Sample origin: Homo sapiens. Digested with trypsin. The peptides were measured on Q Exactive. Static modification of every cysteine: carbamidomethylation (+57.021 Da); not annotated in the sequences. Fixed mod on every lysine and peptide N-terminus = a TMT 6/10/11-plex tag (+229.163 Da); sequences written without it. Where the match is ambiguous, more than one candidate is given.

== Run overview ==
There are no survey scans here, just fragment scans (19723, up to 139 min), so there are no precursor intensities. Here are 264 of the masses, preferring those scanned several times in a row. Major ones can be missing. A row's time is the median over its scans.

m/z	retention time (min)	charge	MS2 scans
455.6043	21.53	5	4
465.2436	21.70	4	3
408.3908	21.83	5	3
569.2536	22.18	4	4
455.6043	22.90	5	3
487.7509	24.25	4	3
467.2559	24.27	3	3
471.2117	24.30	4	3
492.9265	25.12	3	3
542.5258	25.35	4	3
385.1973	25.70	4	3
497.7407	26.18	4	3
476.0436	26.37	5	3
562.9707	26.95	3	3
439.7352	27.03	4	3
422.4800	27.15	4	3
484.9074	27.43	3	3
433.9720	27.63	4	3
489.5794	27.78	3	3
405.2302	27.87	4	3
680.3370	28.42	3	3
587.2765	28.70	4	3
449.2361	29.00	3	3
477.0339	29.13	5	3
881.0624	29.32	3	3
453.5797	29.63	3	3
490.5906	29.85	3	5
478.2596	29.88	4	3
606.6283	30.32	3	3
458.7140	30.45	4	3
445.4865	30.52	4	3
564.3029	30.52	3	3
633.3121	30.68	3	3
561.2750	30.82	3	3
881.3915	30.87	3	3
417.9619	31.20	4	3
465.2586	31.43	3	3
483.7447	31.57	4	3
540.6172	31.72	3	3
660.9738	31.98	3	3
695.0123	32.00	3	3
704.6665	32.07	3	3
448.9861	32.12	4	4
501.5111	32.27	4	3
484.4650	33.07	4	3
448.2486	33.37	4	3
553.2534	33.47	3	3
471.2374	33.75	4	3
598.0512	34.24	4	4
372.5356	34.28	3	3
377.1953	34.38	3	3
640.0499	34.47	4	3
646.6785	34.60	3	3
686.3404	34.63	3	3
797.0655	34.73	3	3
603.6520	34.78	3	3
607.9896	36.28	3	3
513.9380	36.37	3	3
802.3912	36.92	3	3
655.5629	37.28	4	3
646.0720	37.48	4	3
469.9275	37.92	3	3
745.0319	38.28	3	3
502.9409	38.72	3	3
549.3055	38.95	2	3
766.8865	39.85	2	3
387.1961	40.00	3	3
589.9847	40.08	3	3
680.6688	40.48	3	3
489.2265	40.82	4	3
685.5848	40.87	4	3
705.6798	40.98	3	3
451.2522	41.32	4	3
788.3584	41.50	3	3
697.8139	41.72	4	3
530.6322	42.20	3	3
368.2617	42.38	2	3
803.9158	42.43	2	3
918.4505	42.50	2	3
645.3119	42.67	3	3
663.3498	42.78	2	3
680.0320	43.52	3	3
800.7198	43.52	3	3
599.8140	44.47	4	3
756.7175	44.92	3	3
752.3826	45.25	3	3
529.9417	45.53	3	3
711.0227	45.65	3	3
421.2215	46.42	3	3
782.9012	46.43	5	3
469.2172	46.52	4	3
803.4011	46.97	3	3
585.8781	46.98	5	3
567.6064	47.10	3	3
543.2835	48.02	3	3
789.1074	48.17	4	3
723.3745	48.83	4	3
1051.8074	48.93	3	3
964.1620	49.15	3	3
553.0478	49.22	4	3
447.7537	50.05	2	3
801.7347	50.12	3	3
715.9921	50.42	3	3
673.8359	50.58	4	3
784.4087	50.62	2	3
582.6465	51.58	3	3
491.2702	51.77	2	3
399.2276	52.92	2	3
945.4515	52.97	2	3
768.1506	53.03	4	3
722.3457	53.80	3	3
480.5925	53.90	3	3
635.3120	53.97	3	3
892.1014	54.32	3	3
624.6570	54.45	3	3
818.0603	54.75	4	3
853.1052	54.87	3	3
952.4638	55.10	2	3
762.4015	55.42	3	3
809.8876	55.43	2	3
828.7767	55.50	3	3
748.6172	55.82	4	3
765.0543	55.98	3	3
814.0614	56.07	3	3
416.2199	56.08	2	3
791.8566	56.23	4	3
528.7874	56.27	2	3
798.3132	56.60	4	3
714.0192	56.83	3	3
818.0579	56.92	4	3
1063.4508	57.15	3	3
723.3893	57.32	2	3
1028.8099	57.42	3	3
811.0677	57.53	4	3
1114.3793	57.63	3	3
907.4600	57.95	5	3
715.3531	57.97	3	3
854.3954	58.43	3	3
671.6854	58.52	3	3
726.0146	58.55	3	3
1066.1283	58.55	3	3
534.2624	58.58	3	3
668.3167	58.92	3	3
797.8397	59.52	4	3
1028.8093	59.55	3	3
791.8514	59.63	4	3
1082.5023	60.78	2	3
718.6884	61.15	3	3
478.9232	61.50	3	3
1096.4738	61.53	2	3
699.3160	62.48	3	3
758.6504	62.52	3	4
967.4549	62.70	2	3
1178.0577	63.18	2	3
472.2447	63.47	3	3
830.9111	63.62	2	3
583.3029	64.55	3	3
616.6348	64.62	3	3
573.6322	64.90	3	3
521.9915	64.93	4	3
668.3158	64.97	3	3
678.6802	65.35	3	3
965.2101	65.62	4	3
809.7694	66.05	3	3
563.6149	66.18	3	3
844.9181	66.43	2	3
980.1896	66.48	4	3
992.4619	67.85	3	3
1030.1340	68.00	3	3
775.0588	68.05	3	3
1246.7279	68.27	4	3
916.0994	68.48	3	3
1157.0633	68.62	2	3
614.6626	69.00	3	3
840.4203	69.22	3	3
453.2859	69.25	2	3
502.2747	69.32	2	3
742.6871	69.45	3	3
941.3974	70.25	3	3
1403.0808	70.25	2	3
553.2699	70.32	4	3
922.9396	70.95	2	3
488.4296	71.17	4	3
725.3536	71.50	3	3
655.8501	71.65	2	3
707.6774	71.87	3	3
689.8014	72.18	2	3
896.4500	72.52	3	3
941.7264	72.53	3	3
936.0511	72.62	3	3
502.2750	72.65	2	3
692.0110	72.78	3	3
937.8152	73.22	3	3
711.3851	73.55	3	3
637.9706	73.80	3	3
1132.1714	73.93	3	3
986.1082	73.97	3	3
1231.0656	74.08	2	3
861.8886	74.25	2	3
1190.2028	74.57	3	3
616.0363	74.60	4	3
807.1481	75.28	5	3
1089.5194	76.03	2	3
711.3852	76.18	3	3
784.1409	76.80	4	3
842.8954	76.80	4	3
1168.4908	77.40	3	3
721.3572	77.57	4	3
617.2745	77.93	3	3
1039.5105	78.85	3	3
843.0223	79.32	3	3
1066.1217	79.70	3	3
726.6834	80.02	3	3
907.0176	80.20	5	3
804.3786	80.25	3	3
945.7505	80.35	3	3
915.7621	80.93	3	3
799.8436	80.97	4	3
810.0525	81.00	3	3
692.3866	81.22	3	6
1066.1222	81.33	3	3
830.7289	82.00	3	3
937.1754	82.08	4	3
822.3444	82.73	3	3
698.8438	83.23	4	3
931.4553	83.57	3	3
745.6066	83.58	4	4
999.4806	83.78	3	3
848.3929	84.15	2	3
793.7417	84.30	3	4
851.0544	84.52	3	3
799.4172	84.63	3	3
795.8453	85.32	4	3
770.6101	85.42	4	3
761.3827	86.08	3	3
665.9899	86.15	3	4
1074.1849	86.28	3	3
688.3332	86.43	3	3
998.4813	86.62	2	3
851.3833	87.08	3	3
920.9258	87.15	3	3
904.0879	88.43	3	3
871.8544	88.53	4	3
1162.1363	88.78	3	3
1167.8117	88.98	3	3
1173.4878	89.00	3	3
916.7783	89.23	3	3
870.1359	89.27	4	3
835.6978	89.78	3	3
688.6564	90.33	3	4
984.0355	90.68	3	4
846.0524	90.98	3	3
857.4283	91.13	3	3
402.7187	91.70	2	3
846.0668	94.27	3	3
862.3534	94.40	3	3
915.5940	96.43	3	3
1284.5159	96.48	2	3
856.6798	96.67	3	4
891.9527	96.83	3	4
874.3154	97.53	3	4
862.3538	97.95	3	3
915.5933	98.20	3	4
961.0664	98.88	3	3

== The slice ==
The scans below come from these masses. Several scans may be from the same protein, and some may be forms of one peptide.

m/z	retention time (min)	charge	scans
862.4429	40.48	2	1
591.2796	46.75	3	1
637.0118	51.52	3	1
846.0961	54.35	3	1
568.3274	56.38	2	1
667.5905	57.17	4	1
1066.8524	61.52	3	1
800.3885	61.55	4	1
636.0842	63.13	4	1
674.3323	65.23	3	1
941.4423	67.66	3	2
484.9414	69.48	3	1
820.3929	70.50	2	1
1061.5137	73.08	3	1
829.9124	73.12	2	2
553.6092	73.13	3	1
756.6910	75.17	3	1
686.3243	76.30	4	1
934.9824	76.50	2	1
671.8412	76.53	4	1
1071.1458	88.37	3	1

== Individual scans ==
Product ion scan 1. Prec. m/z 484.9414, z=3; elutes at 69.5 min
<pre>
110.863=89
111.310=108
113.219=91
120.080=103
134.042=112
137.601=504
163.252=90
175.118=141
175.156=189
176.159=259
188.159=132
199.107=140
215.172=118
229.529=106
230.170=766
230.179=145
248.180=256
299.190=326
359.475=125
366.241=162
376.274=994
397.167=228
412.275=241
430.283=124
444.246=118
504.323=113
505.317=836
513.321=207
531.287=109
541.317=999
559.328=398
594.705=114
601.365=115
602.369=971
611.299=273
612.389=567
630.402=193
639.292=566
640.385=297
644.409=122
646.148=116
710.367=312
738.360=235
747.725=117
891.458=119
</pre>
Top hit: S(ph)LEVIPEK, secure, 99%
Source protein: Inactive phospholipase C-like protein 2 (PLCL2, Q9UPR0)
Peak labels:
- y1, 376.274
- y2, 505.317
- y3, 602.369
- b1, 397.167
- b3, 639.292
- b4, 738.360
- b2-H3PO4, 412.275
- b3-H3PO4, 541.317
- b4-H3PO4, 640.385
- a3, 611.299
- a4, 710.367
- tag ion, 230.170

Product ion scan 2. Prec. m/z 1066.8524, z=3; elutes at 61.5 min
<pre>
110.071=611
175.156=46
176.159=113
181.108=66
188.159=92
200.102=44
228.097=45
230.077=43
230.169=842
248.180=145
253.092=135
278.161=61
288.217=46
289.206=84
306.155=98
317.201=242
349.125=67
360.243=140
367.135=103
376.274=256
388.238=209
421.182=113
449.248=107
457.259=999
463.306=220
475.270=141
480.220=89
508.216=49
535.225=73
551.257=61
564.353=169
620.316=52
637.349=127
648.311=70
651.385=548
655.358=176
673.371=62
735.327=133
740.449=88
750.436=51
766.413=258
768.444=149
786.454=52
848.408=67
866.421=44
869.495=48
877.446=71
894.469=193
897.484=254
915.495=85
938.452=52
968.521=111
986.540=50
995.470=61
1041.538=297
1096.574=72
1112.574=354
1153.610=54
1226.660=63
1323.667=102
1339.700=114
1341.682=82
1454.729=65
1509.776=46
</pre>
Top hit: SAS(ph)PTIEAQGTSPAHDNIAFQDSTSK, probable, 85% / SASPT(ph)IEAQGTSPAHDNIAFQDSTSK, outside chance, 5%
Source protein: Inositol 1,4,5-triphosphate receptor associated 2 (IRAG2, Q12912)
Peak labels under the best match:
- y1, 376.274
- y2, 463.306
- y3, 564.353
- y4, 651.385
- y5, 766.413
- y6, 894.469
- y7, 1041.538
- y8, 1112.574
- y10, 1339.700
- y11, 1454.729
- b1, 317.201
- b2, 388.238
- b6, 866.421
- b7, 995.470
- y6-NH3, 877.446
- b3-H3PO4, 457.259
- b5-H3PO4, 655.358
- b5-H2O, 735.327
- b6-H3PO4, 768.444
- b6-H2O, 848.408
- b7-H3PO4, 897.484
- b8-H3PO4, 968.521
- b9-H3PO4, 1096.574
- b10-H3PO4, 1153.610
- b12-H3PO4, 1341.682
- b14-H3PO4, 1509.776
- b17-H3PO4 2+, 938.452
- a1, 289.206
- a2, 360.243
- internal-AQ, 200.102
- internal-DN, 230.077
- internal-HD, 253.092
- internal-PAH, 306.155
- internal-HDN, 367.135
- internal-PAHD, 421.182
- internal-HDNI, 480.220
- internal-PAHDN, 535.225
- internal-PAHDNI, 648.311
- H immonium, 110.071
- tag ion, 230.169

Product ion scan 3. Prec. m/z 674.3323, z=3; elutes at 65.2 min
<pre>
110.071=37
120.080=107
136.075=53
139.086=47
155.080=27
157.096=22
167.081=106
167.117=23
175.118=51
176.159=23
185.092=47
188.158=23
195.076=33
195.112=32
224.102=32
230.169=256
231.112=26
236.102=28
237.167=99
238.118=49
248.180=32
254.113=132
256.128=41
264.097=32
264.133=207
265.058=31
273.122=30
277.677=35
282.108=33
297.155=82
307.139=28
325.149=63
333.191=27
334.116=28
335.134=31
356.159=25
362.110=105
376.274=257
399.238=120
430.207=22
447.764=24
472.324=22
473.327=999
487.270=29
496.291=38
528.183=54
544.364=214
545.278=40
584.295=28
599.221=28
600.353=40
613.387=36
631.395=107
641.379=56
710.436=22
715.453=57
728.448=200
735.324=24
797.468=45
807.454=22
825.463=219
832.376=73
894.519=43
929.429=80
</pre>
Top hit: none found

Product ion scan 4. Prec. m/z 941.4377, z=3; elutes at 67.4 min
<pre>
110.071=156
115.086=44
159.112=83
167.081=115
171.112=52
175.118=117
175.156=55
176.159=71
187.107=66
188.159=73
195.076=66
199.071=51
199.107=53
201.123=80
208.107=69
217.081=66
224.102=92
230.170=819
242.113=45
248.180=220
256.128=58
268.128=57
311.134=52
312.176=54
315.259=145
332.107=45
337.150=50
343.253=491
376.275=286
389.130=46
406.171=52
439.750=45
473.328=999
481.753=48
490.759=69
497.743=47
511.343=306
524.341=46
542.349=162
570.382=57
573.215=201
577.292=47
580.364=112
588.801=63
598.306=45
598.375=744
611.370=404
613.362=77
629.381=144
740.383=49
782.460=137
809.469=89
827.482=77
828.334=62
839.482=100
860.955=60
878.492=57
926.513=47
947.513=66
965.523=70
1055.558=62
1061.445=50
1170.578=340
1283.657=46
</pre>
Top hit: LPASPSGSEDLSSVSSS(ph)PTSS(ph)PK, uncertain, 60% / LPASPSGSEDLSSVS(ph)SSPTSS(ph)PK, outside chance, 10% / LPASPSGSEDLSSVSS(ph)SPTSS(ph)PK, outside chance, 10% / another sequence or form, outside chance, 20%
Source protein: KAT8 regulatory NSL complex subunit 3 (KANSL3, Q9P2N6), if the peptide is right
Peak labels under the best match:
- y1, 376.275
- y2, 473.328
- b1, 343.253
- b3, 511.343
- b4, 598.375
- b6, 782.460
- b7, 839.482
- b8, 926.513
- b9, 1055.558
- b10, 1170.578
- b11, 1283.657
- y3-H3PO4, 542.349
- y4-H3PO4, 629.381
- y6-H3PO4, 827.482
- y7-H3PO4 2+, 497.743
- b4-H2O, 580.364
- a1, 315.259
- a4, 570.382
- internal-SV-CO, 159.112
- internal-PT-CO, 171.112
- internal-SV, 187.107
- internal-SE-H2O, 199.071
- internal-PT, 199.107
- internal-LS, 201.123
- internal-SE, 217.081
- internal-PSG-H2O, 224.102
- internal-PSG, 242.113
- internal-PAS, 256.128
- internal-SED, 332.107
- internal-GSED, 389.130
- internal-PSGSED, 573.215
- tag ion, 230.170

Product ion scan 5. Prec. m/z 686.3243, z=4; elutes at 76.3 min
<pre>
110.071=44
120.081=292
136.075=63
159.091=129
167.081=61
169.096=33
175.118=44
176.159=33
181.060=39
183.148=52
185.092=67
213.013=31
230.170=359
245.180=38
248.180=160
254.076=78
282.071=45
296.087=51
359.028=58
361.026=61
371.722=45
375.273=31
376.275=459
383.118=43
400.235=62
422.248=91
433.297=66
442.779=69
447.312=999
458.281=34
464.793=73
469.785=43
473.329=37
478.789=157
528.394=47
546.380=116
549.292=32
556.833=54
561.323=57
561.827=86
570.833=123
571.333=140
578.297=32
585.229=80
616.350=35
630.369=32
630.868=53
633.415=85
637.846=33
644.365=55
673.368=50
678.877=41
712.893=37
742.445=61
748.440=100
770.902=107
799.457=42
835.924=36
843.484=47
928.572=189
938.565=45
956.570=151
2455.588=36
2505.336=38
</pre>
Top hit: RNLETLPSFS(ph)S(ph)DEEDSVAK, probable, 90% / RNLETLPS(ph)FSS(ph)DEEDSVAK, outside chance, 5%
Source protein: Proline-rich protein 12 (PRR12, Q9ULL5)
Peak labels under the best match:
- y1, 376.275
- y2, 447.312
- y3, 546.380
- y4, 633.415
- y5, 748.440
- b4, 742.445
- b4 2+, 371.722
- b5, 843.484
- b5 2+, 422.248
- b6, 956.570
- b6 2+, 478.789
- b8 2+, 570.833
- b9 2+, 644.365
- b6-H2O, 938.565
- b6-H2O 2+, 469.785
- b8-H2O 2+, 561.827
- b10-H3PO4 2+, 678.877
- a6, 928.572
- internal-PS-H2O, 167.081
- internal-PS, 185.092
- F immonium, 120.081
- tag ion, 230.170
- b8 2+ M+1, 571.333

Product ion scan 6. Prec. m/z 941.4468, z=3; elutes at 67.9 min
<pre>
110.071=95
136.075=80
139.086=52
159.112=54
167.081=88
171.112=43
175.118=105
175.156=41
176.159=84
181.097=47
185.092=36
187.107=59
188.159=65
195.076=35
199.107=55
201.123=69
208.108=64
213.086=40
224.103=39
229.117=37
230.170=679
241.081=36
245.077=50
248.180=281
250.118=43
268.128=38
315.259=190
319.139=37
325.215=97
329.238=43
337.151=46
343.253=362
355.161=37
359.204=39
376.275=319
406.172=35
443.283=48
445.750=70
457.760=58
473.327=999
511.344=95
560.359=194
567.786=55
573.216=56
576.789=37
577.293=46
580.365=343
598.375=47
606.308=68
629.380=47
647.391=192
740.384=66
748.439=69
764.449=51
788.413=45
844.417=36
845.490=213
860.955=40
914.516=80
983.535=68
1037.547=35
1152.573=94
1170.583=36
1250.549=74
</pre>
Top hit: LPASPS(ph)GSEDLSSVSSS(ph)PTSSPK, uncertain, 50% / LPAS(ph)PSGSEDLSSVSSS(ph)PTSSPK, outside chance, 30% / LPASPSGS(ph)EDLSSVSSS(ph)PTSSPK, outside chance, 10%
Source protein: KAT8 regulatory NSL complex subunit 3 (KANSL3, Q9P2N6)
Peak labels under the best match:
- y1, 376.275
- y2, 473.327
- y3, 560.359
- y4, 647.391
- y5, 748.439
- y6, 845.490
- b1, 343.253
- b3, 511.344
- b4, 598.375
- b10, 1250.549
- y4-H2O, 629.380
- y7-H3PO4, 914.516
- y7-H3PO4 2+, 457.760
- b4-H2O, 580.365
- b6-H3PO4, 764.449
- b9-H3PO4, 1037.547
- b10-H3PO4, 1152.573
- a1, 315.259
- internal-SV-CO, 159.112
- internal-SP-H2O, 167.081
- internal-PT-CO, 171.112
- internal-PT-H2O, 181.097
- internal-SP, 185.092
- internal-SV, 187.107
- internal-PT, 199.107
- internal-LS, 201.123
- internal-DL, 229.117
- internal-ED, 245.077
- tag ion, 230.170

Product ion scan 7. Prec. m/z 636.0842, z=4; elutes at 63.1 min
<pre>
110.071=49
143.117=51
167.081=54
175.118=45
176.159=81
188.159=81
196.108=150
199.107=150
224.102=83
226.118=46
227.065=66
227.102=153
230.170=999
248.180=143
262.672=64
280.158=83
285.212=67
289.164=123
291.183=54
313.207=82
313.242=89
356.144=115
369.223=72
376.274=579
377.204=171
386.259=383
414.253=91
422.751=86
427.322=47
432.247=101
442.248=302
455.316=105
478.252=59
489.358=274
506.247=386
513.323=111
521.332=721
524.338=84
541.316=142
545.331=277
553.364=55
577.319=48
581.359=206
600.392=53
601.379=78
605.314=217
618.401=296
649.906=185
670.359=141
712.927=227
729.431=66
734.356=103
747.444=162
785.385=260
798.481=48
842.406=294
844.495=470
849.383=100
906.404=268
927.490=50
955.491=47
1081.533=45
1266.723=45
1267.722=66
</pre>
Top hit: M(ox)EVEDGLGS(ph)PKPEEIK, secure, 99%
Source protein: Mediator of RNA polymerase II transcription subunit 13-like (MED13L, Q71F56)
Peak labels:
- y1, 376.274
- y2, 489.358
- y3, 618.401
- y4, 747.444
- y5, 844.495
- y5 2+, 422.751
- y6 2+, 601.379
- y7 2+, 649.906
- b1, 377.204
- b2, 506.247
- b3, 605.314
- b4, 734.356
- b5, 849.383
- b6, 906.404
- y3-H2O, 600.392
- y4-H2O, 729.431
- y9-H3PO4 2+, 712.927
- b2-CH4SO, 442.248
- b3-CH4SO, 541.316
- b4-CH4SO, 670.359
- b5-CH4SO, 785.385
- b6-CH4SO, 842.406
- b7-CH4SO, 955.491
- a2, 478.252
- a3, 577.319
- internal-PEE, 356.144
- tag ion, 230.170

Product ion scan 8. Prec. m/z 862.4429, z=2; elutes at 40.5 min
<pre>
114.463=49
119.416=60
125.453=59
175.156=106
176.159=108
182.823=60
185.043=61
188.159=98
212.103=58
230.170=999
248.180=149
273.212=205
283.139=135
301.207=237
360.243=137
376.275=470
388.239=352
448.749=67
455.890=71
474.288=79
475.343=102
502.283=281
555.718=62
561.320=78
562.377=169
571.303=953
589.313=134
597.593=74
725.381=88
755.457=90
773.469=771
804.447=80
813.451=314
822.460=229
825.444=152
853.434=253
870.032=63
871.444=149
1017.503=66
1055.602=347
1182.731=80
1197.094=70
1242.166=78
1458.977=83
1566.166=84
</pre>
Top hit: ASNS(ph)PGQPNSVK, secure, 99%
Source protein: RNA-binding protein 25 (RBM25, P49756)
Peak labels:
- y1, 376.275
- y2, 475.343
- y3, 562.377
- y5, 773.469
- y8, 1055.602
- b1, 301.207
- b2, 388.239
- b3, 502.283
- y5-H2O, 755.457
- b4-H3PO4, 571.303
- b6-H3PO4, 725.381
- a1, 273.212
- a2, 360.243
- a3, 474.288
- parent-H3PO4 2+, 813.451
- parent-H2O 2+, 853.434
- internal-PN, 212.103
- internal-PGQ, 283.139
- tag ion, 230.170

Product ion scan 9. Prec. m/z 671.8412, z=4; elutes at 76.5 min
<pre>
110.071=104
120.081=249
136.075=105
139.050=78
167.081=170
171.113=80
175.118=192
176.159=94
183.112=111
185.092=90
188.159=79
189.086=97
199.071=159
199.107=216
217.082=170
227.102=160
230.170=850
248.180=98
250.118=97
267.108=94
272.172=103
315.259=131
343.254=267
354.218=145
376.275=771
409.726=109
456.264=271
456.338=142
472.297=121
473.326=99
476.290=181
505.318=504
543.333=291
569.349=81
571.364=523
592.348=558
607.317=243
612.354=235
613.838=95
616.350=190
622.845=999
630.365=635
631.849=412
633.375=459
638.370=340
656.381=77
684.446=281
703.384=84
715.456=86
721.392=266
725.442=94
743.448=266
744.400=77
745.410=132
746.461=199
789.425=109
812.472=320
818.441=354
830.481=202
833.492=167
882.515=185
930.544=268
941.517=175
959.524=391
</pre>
Top hit: IEASLSEVS(ph)EAGASNPSLQEK, favoured, 65% / IEASLSEVSEAGAS(ph)NPSLQEK, outside chance, 35%
Source protein: Microtubule-actin cross-linking factor 1, isoforms 6/7 (MACF1, O94854)
Peak labels under the best match:
- y1, 376.275
- y2, 505.318
- y3, 633.375
- y4, 746.461
- y5, 833.492
- y6, 930.544
- b1, 343.254
- b2, 472.297
- b3, 543.333
- b4, 630.365
- b5, 743.448
- b6, 830.481
- b7, 959.524
- y3-NH3, 616.350
- b4-H2O, 612.354
- b5-H2O, 725.442
- b6-H2O, 812.472
- b7-H2O, 941.517
- a1, 315.259
- a5, 715.456
- tag ion, 230.170

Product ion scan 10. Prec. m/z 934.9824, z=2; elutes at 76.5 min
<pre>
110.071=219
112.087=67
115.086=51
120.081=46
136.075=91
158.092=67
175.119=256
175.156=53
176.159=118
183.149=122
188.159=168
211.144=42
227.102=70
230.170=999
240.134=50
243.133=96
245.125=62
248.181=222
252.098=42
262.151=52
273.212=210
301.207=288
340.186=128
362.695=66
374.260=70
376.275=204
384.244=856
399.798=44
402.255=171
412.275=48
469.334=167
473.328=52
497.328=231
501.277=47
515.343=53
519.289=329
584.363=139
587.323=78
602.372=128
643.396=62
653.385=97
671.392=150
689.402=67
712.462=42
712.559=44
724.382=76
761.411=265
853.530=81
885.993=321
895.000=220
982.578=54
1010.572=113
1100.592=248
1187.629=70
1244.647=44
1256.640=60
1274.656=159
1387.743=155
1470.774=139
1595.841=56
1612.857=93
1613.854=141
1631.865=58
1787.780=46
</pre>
Top hit: ATISS(ph)PLELEGTVSR, uncertain, 45% / AT(ph)ISSPLELEGTVSR, uncertain, 40% / ATIS(ph)SPLELEGTVSR, outside chance, 10%
Source protein: BLOC-1-related complex subunit 6 (BORCS6, Q96GS4)
Peak labels under the best match:
- y1, 175.119
- y2, 262.151
- y5, 519.289
- y7, 761.411
- y10, 1100.592
- b1, 301.207
- b2, 402.255
- b3, 515.343
- b4, 602.372
- y1-NH3, 158.092
- y2-NH3, 245.125
- y5-H2O, 501.277
- y12-H3PO4, 1256.640
- y14-H3PO4, 1470.774
- b2-H2O, 384.244
- b3-H2O, 497.328
- b4-H2O, 584.363
- b5-H3PO4, 671.392
- b8-H3PO4, 1010.572
- a1, 273.212
- a2, 374.260
- parent-H3PO4 2+, 885.993
- internal-PL-CO, 183.149
- internal-PL, 211.144
- internal-LE, 243.133
- internal-PLE, 340.186
- R-NH3 immonium, 112.087
- tag ion, 230.170

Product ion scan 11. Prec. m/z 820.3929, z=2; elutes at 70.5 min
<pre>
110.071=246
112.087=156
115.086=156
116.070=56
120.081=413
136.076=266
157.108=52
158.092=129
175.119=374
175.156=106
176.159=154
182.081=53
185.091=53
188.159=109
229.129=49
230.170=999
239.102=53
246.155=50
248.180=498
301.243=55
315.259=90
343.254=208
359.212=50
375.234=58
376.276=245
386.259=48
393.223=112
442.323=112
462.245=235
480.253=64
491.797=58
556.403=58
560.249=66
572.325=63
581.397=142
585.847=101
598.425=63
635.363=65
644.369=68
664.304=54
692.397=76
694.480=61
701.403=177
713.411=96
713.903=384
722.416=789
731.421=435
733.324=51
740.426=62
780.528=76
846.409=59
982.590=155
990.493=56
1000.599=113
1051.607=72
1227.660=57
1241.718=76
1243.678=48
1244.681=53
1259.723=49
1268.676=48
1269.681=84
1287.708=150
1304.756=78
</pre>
Top hit: LVRLS(ph)SDS(ph)FAR, probable, 95%
Source protein: Bcl-2-like protein 12 (BCL2L12, Q9HB09)
Peak labels:
- y1, 175.119
- y2, 246.155
- y3, 393.223
- b1, 343.254
- b2, 442.323
- b3, 598.425
- y1-H2O, 157.108
- y1-NH3, 158.092
- y2-NH3, 229.129
- y4-H3PO4, 462.245
- y6-H3PO4, 664.304
- b3-NH3, 581.397
- b4-NH3, 694.480
- b5-H3PO4, 780.528
- b7-H3PO4, 982.590
- b7-H3PO4 2+, 491.797
- a1, 315.259
- R-NH3 immonium, 112.087
- F immonium, 120.081
- tag ion, 230.170

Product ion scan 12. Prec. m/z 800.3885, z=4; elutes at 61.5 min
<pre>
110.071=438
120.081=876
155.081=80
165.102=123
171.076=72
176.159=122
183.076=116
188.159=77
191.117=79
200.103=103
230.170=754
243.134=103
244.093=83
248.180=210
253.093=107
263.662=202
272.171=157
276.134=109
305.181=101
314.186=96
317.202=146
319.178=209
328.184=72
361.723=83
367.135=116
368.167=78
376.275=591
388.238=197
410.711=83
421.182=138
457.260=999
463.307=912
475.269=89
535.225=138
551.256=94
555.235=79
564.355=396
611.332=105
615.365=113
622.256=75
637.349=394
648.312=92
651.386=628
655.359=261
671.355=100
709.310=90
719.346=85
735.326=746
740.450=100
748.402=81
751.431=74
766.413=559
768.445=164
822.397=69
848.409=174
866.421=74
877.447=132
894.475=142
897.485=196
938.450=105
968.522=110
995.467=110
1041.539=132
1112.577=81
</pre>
Same neutral mass as scan 2, in a different charge state and at about the same time. Recurring here: scan 2's y1, y2, y3, y4, y5, y6, y7 and y8.
Top hit: SAS(ph)PTIEAQGTSPAHDNIAFQDSTSK, secure, 99%
Source protein: Inositol 1,4,5-triphosphate receptor associated 2 (IRAG2, Q12912)
Peak labels:
- y1, 376.275
- y2, 463.307
- y3, 564.355
- y4, 651.386
- y5, 766.413
- y6, 894.475
- y7, 1041.539
- y8, 1112.577
- b1, 317.202
- b2, 388.238
- b3, 555.235
- b6, 866.421
- b7, 995.467
- y5-H2O, 748.402
- y6-NH3, 877.447
- b3-H3PO4, 457.260
- b5-H3PO4, 655.359
- b5-H2O, 735.326
- b6-H3PO4, 768.445
- b6-H2O, 848.409
- b7-H3PO4, 897.485
- b8-H3PO4, 968.522
- b17-H3PO4 2+, 938.450
- internal-AQ, 200.103
- internal-IE, 243.134
- internal-QD, 244.093
- internal-HD, 253.093
- internal-FQ, 276.134
- internal-HDN, 367.135
- internal-PAHD, 421.182
- internal-PAHDN, 535.225
- internal-PAHDNI, 648.312
- H immonium, 110.071
- F immonium, 120.081
- tag ion, 230.170

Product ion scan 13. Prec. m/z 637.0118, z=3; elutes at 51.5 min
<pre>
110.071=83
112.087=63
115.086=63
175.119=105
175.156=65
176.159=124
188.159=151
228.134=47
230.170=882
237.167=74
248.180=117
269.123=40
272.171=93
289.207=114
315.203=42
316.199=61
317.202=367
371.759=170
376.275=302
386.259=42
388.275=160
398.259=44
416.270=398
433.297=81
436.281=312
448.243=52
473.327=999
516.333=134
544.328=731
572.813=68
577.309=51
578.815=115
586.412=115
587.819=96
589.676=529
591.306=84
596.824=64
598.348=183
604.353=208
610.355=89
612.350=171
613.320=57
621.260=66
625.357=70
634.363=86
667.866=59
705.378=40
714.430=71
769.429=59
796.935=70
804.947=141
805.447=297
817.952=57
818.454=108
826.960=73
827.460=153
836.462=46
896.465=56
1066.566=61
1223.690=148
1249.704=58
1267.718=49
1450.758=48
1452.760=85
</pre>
Top hit: SVQPTS(ph)EERIPK, uncertain, 50% / SVQPT(ph)SEERIPK, uncertain, 50%
Source protein: Septin-9 (SEPTIN9, Q9UHD8)
Peak labels under the best match:
- y1, 376.275
- y2, 473.327
- y2 2+, 237.167
- y3, 586.412
- y4 2+, 371.759
- y5 2+, 436.281
- b1, 317.202
- b2, 416.270
- b3, 544.328
- y9-H3PO4, 1267.718
- y9-H3PO4 2+, 634.363
- b2-H2O, 398.259
- b9-H3PO4 2+, 613.320
- a1, 289.207
- a2, 388.275
- a3, 516.333
- parent-H3PO4 3+, 604.353
- internal-VQ, 228.134
- R-NH3 immonium, 112.087
- tag ion, 230.170

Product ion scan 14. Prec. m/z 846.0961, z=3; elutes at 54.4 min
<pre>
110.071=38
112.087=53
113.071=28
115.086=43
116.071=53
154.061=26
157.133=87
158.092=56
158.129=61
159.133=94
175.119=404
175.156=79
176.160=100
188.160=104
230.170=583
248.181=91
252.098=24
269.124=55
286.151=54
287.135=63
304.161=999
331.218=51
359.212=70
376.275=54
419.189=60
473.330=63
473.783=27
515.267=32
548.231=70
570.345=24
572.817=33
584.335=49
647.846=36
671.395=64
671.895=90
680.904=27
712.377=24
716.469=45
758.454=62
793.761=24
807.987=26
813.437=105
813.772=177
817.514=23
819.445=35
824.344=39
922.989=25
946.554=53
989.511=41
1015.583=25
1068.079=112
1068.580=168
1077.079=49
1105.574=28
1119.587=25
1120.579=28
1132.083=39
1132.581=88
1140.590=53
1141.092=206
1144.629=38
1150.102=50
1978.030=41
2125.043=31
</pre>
Top hit: EKTES(ph)ELKFEEDER, secure, 99%
Source protein: Microtubule-actin cross-linking factor 1, isoforms 6/7 (MACF1, O94854)
Peak labels:
- y1, 175.119
- y2, 304.161
- y3, 419.189
- y4, 548.231
- y6, 824.344
- y8 2+, 647.846
- b1, 359.212
- b2, 716.469
- b3, 817.514
- b4, 946.554
- b4 2+, 473.783
- y1-NH3, 158.092
- y2-H2O, 286.151
- y2-NH3, 287.135
- b5-H3PO4, 1015.583
- b6-H3PO4, 1144.629
- b6-H3PO4 2+, 572.817
- b8-H3PO4 2+, 807.987
- b12-H3PO4 2+, 1068.079
- a1, 331.218
- parent-H3PO4 3+, 813.437
- R-NH3 immonium, 112.087
- tag ion, 230.170
- parent-H3PO4 3+ M+1, 813.772
- b12-H3PO4 2+ M+1, 1068.580

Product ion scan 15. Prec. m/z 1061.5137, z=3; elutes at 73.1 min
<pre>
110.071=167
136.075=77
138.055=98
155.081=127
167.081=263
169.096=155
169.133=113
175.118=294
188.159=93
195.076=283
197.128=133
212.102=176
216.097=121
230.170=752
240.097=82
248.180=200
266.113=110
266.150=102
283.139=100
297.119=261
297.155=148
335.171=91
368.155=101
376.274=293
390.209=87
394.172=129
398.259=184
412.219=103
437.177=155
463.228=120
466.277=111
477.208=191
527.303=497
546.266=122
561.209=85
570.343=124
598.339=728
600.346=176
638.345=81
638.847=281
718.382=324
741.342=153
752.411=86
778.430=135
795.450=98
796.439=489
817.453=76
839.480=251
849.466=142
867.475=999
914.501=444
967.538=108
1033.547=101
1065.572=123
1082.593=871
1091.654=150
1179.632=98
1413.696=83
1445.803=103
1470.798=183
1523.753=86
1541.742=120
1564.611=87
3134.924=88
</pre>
Top hit: PAEAPTAPS(ph)PAQTLENSEPAPVSQLQSR, probable, 85% / another sequence or form, outside chance, 15%
Source protein: Septin-9 (SEPTIN9, Q9UHD8)
Peak labels:
- y1, 175.118
- y3, 390.209
- y6, 718.382
- y7, 817.453
- y8, 914.501
- y10, 1082.593
- y14, 1541.742
- b2, 398.259
- b3, 527.303
- b4, 598.339
- b6, 796.439
- b7, 867.475
- y9-H2O, 967.538
- y10-NH3, 1065.572
- y14-H2O, 1523.753
- b6-H2O, 778.430
- b7-H2O, 849.466
- b9-H3PO4, 1033.547
- a4, 570.343
- a7, 839.480
- internal-AP, 169.096
- internal-PV-CO, 169.133
- internal-PV, 197.128
- internal-SQ, 216.097
- internal-PAP, 266.150
- internal-PAQ, 297.155
- internal-PVSQ, 412.219
- internal-PS(ph)PAQ, 561.209
- tag ion, 230.170

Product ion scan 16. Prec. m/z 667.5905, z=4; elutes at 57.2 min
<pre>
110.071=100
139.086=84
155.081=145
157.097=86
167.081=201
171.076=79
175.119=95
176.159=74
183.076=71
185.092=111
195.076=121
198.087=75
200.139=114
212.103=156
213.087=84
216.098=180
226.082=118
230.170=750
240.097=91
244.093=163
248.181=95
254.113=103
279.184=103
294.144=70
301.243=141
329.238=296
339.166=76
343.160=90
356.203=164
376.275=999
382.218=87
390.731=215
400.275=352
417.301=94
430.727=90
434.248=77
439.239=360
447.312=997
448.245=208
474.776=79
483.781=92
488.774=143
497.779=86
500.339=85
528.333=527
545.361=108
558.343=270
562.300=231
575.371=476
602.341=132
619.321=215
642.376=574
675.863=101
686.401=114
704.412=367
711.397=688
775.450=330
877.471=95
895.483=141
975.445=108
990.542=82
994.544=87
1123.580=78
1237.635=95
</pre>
Top hit: VAQNS(ph)PSVENIQTSQAEQAK, secure, 99%
Source protein: PHD finger protein 3 (PHF3, Q92576)
Peak labels:
- y1, 376.275
- y2, 447.312
- y3, 575.371
- y4, 704.412
- y5, 775.450
- y7, 990.542
- b1, 329.238
- b2, 400.275
- b3, 528.333
- b4, 642.376
- y3-NH3, 558.343
- y4-H2O, 686.401
- b5-H3PO4, 711.397
- b7-H3PO4, 895.483
- b7-H2O, 975.445
- b8-H3PO4, 994.544
- b10-H3PO4, 1237.635
- a1, 301.243
- a3, 500.339
- internal-PS-CO, 157.097
- internal-PS-H2O, 167.081
- internal-PS, 185.092
- internal-SQ-H2O, 198.087
- internal-SQ, 216.098
- internal-EN-H2O, 226.082
- internal-EN, 244.093
- internal-VEN, 343.160
- tag ion, 230.170

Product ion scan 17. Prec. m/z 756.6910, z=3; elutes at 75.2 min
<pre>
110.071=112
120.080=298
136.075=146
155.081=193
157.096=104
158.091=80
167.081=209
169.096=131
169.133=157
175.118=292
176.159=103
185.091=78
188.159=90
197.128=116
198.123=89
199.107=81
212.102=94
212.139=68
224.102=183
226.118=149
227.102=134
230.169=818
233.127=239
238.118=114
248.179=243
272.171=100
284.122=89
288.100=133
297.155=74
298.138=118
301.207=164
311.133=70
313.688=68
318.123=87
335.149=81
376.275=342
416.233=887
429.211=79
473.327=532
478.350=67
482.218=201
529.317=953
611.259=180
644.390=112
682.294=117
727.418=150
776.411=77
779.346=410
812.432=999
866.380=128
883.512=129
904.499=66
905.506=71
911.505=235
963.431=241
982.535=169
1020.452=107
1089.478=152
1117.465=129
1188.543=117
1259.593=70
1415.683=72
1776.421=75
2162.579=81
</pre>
Top hit: ADLPEGVAVS(ph)GPSPAEFCR, secure, 99%
Source protein: Mitochondrial Rho GTPase 2 (RHOT2, Q8IXI1)
Peak labels:
- y1, 175.118
- y2, 335.149
- y3, 482.218
- y4, 611.259
- y5, 682.294
- y6, 779.346
- y7, 866.380
- y8, 963.431
- y9, 1020.452
- b1, 301.207
- b2, 416.233
- b3, 529.317
- b6, 812.432
- b7, 911.505
- b8, 982.535
- y1-NH3, 158.091
- y2-NH3, 318.123
- y10-H3PO4, 1089.478
- y11-H3PO4, 1188.543
- internal-GP, 155.081
- internal-GV, 157.096
- internal-PS-H2O, 167.081
- internal-PA, 169.096
- internal-PS, 185.091
- internal-PE-CO, 199.107
- internal-PE, 227.102
- internal-PEG, 284.122
- internal-PAE, 298.138
- F immonium, 120.080
- tag ion, 230.169

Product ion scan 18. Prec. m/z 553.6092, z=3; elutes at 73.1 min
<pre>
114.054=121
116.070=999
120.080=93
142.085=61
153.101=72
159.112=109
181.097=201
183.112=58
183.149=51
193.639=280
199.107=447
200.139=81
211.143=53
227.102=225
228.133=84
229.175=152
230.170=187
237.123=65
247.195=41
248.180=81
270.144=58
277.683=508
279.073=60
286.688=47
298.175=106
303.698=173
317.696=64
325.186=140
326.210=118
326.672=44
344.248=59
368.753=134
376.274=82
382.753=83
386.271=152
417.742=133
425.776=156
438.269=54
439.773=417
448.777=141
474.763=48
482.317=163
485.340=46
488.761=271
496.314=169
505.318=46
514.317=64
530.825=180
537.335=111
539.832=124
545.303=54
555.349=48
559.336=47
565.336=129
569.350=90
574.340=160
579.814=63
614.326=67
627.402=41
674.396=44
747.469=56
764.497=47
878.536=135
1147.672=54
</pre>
Top hit: RVS(ph)PLNLSSVT(ph)P, secure, 98%
Source protein: Cell division cycle protein 23 homolog (CDC23, Q9UJX2)
Peak labels:
- y1, 116.070
- b1, 386.271
- b1 2+, 193.639
- b2, 485.340
- b3 2+, 326.672
- b6 2+, 488.761
- b7 2+, 545.303
- y2-H3PO4, 199.107
- y2-H2O, 279.073
- y3-H3PO4, 298.175
- b3-H3PO4 2+, 277.683
- b4-H3PO4 2+, 326.210
- b5-H3PO4, 764.497
- b5-H3PO4 2+, 382.753
- b6-H3PO4, 878.536
- b6-H3PO4 2+, 439.773
- b7-H3PO4 2+, 496.314
- b8-H3PO4 2+, 539.832
- b8-H2O 2+, 579.814
- internal-PL-CO, 183.149
- internal-LN-CO, 200.139
- internal-PL, 211.143
- internal-LN, 228.133
- internal-PLN, 325.186
- internal-PLNL, 438.269
- tag ion, 230.170

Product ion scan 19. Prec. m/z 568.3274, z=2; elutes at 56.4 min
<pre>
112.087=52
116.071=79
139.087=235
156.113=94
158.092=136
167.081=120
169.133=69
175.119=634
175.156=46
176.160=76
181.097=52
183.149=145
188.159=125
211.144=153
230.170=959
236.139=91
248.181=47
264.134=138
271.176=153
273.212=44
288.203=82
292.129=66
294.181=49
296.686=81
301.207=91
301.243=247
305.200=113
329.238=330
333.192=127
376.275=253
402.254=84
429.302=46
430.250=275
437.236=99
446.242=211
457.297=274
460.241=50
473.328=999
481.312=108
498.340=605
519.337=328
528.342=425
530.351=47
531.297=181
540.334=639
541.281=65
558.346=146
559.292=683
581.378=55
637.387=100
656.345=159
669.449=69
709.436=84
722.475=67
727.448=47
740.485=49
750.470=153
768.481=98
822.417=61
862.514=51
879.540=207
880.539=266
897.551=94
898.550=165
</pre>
Top hit: VQT(ph)PLLR, secure, 99%
Source protein: Septin-9 (SEPTIN9, Q9UHD8)
Peak labels:
- y1, 175.119
- y2, 288.203
- y4, 498.340
- b1, 329.238
- b2, 457.297
- y1-NH3, 158.092
- y2-NH3, 271.176
- y4-NH3, 481.312
- y5-H3PO4, 581.378
- y6-H3PO4, 709.436
- b3-H3PO4, 540.334
- b4-H3PO4, 637.387
- b5-H3PO4, 750.470
- a1, 301.243
- a2, 429.302
- parent-H3PO4 2+, 519.337
- R-NH3 immonium, 112.087
- tag ion, 230.170

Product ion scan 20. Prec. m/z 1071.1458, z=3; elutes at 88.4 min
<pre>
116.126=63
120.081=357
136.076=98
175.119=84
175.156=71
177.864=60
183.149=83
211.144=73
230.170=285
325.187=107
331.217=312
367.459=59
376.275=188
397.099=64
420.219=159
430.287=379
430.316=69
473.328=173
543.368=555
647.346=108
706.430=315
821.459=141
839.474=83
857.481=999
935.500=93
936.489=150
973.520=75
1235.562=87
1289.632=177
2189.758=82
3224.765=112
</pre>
Top hit: TVLYN(deam)DDS(ph)DNDNFVSTEDPLNLGTSR, probable, 90%
Source protein: Bromodomain and WD repeat-containing protein 3 (BRWD3, Q6RI45)
Peak labels:
- y1, 175.119
- y4, 420.219
- y6, 647.346
- y8, 857.481
- y12, 1289.632
- b1, 331.217
- b2, 430.287
- b3, 543.368
- b4, 706.430
- b5, 821.459
- b6, 936.489
- y8-H2O, 839.474
- b9-H3PO4, 1235.562
- internal-PL-CO, 183.149
- internal-PL, 211.144
- internal-PLN, 325.187
- F immonium, 120.081
- Y immonium, 136.076
- tag ion, 230.170

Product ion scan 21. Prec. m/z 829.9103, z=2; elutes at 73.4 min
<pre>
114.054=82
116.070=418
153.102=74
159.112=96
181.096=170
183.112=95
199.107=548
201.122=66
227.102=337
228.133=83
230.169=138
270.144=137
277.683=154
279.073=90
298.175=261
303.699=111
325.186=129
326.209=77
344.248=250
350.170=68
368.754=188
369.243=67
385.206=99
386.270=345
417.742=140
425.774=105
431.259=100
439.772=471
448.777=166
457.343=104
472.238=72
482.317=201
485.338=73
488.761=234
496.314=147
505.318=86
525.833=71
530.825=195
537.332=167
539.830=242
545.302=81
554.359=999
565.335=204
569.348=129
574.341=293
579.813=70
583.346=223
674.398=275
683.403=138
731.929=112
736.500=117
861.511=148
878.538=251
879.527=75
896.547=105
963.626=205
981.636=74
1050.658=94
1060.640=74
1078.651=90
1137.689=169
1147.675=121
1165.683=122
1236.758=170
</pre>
Same neutral mass as scan 18, at another charge and at about the same time. Recurring here: that scan's b1, b2, b6 2+, b7 2+ and y1.
Top hit: RVS(ph)PLNLSSVT(ph)P, secure, 99%
Source protein: Cell division cycle protein 23 homolog (CDC23, Q9UJX2)
Peak labels:
- y1, 116.070
- b1, 386.270
- b2, 485.338
- b6 2+, 488.761
- b7 2+, 545.302
- y2-H3PO4, 199.107
- y2-H2O, 279.073
- y3-H3PO4, 298.175
- y4-H3PO4, 385.206
- y5-H3PO4, 472.238
- b3-H3PO4, 554.359
- b6-H3PO4, 878.538
- b6-H3PO4 2+, 439.772
- b7-H3PO4 2+, 496.314
- b8-H3PO4, 1078.651
- b8-H3PO4 2+, 539.830
- b8-H2O 2+, 579.813
- b9-H3PO4, 1165.683
- b9-H3PO4 2+, 583.346
- a2, 457.343
- internal-LS-H2O, 183.112
- internal-LS, 201.122
- internal-LN, 228.133
- internal-PLN, 325.186
- tag ion, 230.169

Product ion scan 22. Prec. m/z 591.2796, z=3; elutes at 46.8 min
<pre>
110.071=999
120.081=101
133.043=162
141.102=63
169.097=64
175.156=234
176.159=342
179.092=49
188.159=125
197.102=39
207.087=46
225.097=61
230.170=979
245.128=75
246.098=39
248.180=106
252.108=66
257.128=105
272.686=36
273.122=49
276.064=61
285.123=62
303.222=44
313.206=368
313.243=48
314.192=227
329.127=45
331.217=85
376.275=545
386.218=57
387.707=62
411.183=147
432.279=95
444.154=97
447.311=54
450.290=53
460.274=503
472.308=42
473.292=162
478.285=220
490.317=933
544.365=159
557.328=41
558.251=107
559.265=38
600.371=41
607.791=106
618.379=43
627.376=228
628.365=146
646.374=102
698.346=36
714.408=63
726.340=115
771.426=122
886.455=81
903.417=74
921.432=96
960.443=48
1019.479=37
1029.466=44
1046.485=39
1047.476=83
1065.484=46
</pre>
Top hit: T(ph)FPACDGSHNK, secure, 99%
Source protein: CDGSH iron-sulfur domain-containing protein 2 (CISD2, Q8N5K1)
Peak labels:
- y1, 376.275
- y2, 490.317
- y3, 627.376
- y3 2+, 314.192
- y4, 714.408
- y5, 771.426
- y5 2+, 386.218
- y6, 886.455
- y7, 1046.485
- y8 2+, 559.265
- y9 2+, 607.791
- b1, 411.183
- b2, 558.251
- b4, 726.340
- y2-H2O, 472.308
- y2-NH3, 473.292
- y7-NH3, 1029.466
- b2-H3PO4, 460.274
- b3-H3PO4, 557.328
- b4-H3PO4, 628.365
- b6-H3PO4, 903.417
- b7-H3PO4, 960.443
- b8-H3PO4, 1047.476
- a4, 698.346
- internal-PA-CO, 141.102
- internal-PA, 169.097
- internal-SH-CO, 197.102
- internal-SH-H2O, 207.087
- internal-SH, 225.097
- internal-FP, 245.128
- internal-HN, 252.108
- internal-CD, 276.064
- internal-PAC, 329.127
- internal-PACD, 444.154
- H immonium, 110.071
- F immonium, 120.081
- C(cam) immonium, 133.043
- tag ion, 230.170

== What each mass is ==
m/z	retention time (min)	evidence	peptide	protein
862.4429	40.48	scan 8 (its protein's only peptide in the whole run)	ASNS(ph)PGQPNSVK	RBM25 (rests on one peptide)
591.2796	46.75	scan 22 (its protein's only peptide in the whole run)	T(ph)FPACDGSHNK	CISD2 (rests on one peptide)
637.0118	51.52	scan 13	SVQPTS(ph)EERIPK (site uncertain)	SEPTIN9
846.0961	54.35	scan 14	EKTES(ph)ELKFEEDER	MACF1
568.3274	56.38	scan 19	VQT(ph)PLLR	SEPTIN9
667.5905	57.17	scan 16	VAQNS(ph)PSVENIQTSQAEQAK	PHF3
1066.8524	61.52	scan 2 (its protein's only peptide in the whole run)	SAS(ph)PTIEAQGTSPAHDNIAFQDSTSK (site uncertain)	IRAG2 (rests on one peptide)
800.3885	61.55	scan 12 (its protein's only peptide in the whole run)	SAS(ph)PTIEAQGTSPAHDNIAFQDSTSK	IRAG2 (rests on one peptide)
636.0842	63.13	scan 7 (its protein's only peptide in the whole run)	M(ox)EVEDGLGS(ph)PKPEEIK	MED13L (rests on one peptide)
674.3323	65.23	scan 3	not assigned	-
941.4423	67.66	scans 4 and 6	LPASPSGSEDLSSVSSS(ph)PTSS(ph)PK (uncertain)	KANSL3, if the peptide is right
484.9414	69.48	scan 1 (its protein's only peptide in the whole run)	S(ph)LEVIPEK	PLCL2 (rests on one peptide)
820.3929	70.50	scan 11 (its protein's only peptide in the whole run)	LVRLS(ph)SDS(ph)FAR	BCL2L12 (rests on one peptide)
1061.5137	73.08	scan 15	PAEAPTAPS(ph)PAQTLENSEPAPVSQLQSR	SEPTIN9
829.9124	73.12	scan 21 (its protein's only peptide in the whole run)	RVS(ph)PLNLSSVT(ph)P	CDC23 (rests on one peptide)
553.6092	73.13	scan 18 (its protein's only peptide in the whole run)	RVS(ph)PLNLSSVT(ph)P	CDC23 (rests on one peptide)
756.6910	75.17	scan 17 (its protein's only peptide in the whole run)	ADLPEGVAVS(ph)GPSPAEFCR	RHOT2 (rests on one peptide)
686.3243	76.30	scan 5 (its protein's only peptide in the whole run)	RNLETLPSFS(ph)S(ph)DEEDSVAK (site uncertain)	PRR12 (rests on one peptide)
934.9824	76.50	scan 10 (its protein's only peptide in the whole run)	ATISS(ph)PLELEGTVSR (site uncertain)	BORCS6 (rests on one peptide)
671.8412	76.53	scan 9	IEASLSEVS(ph)EAGASNPSLQEK (site uncertain)	MACF1
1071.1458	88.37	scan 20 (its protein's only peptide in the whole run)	TVLYN(deam)DDS(ph)DNDNFVSTEDPLNLGTSR	BRWD3 (rests on one peptide)

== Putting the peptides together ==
- Scans 9 and 14: 2 peptides of Microtubule-actin cross-linking factor 1, isoforms 6/7 (MACF1, O94854). These scans cover residues 148-168 and 313-326 of its 3515 residues.
- Scans 13, 15 and 19: 3 peptides of Septin-9 (SEPTIN9, Q9UHD8). These scans cover residues 47-53, 195-222 and 327-338 of its 586 residues.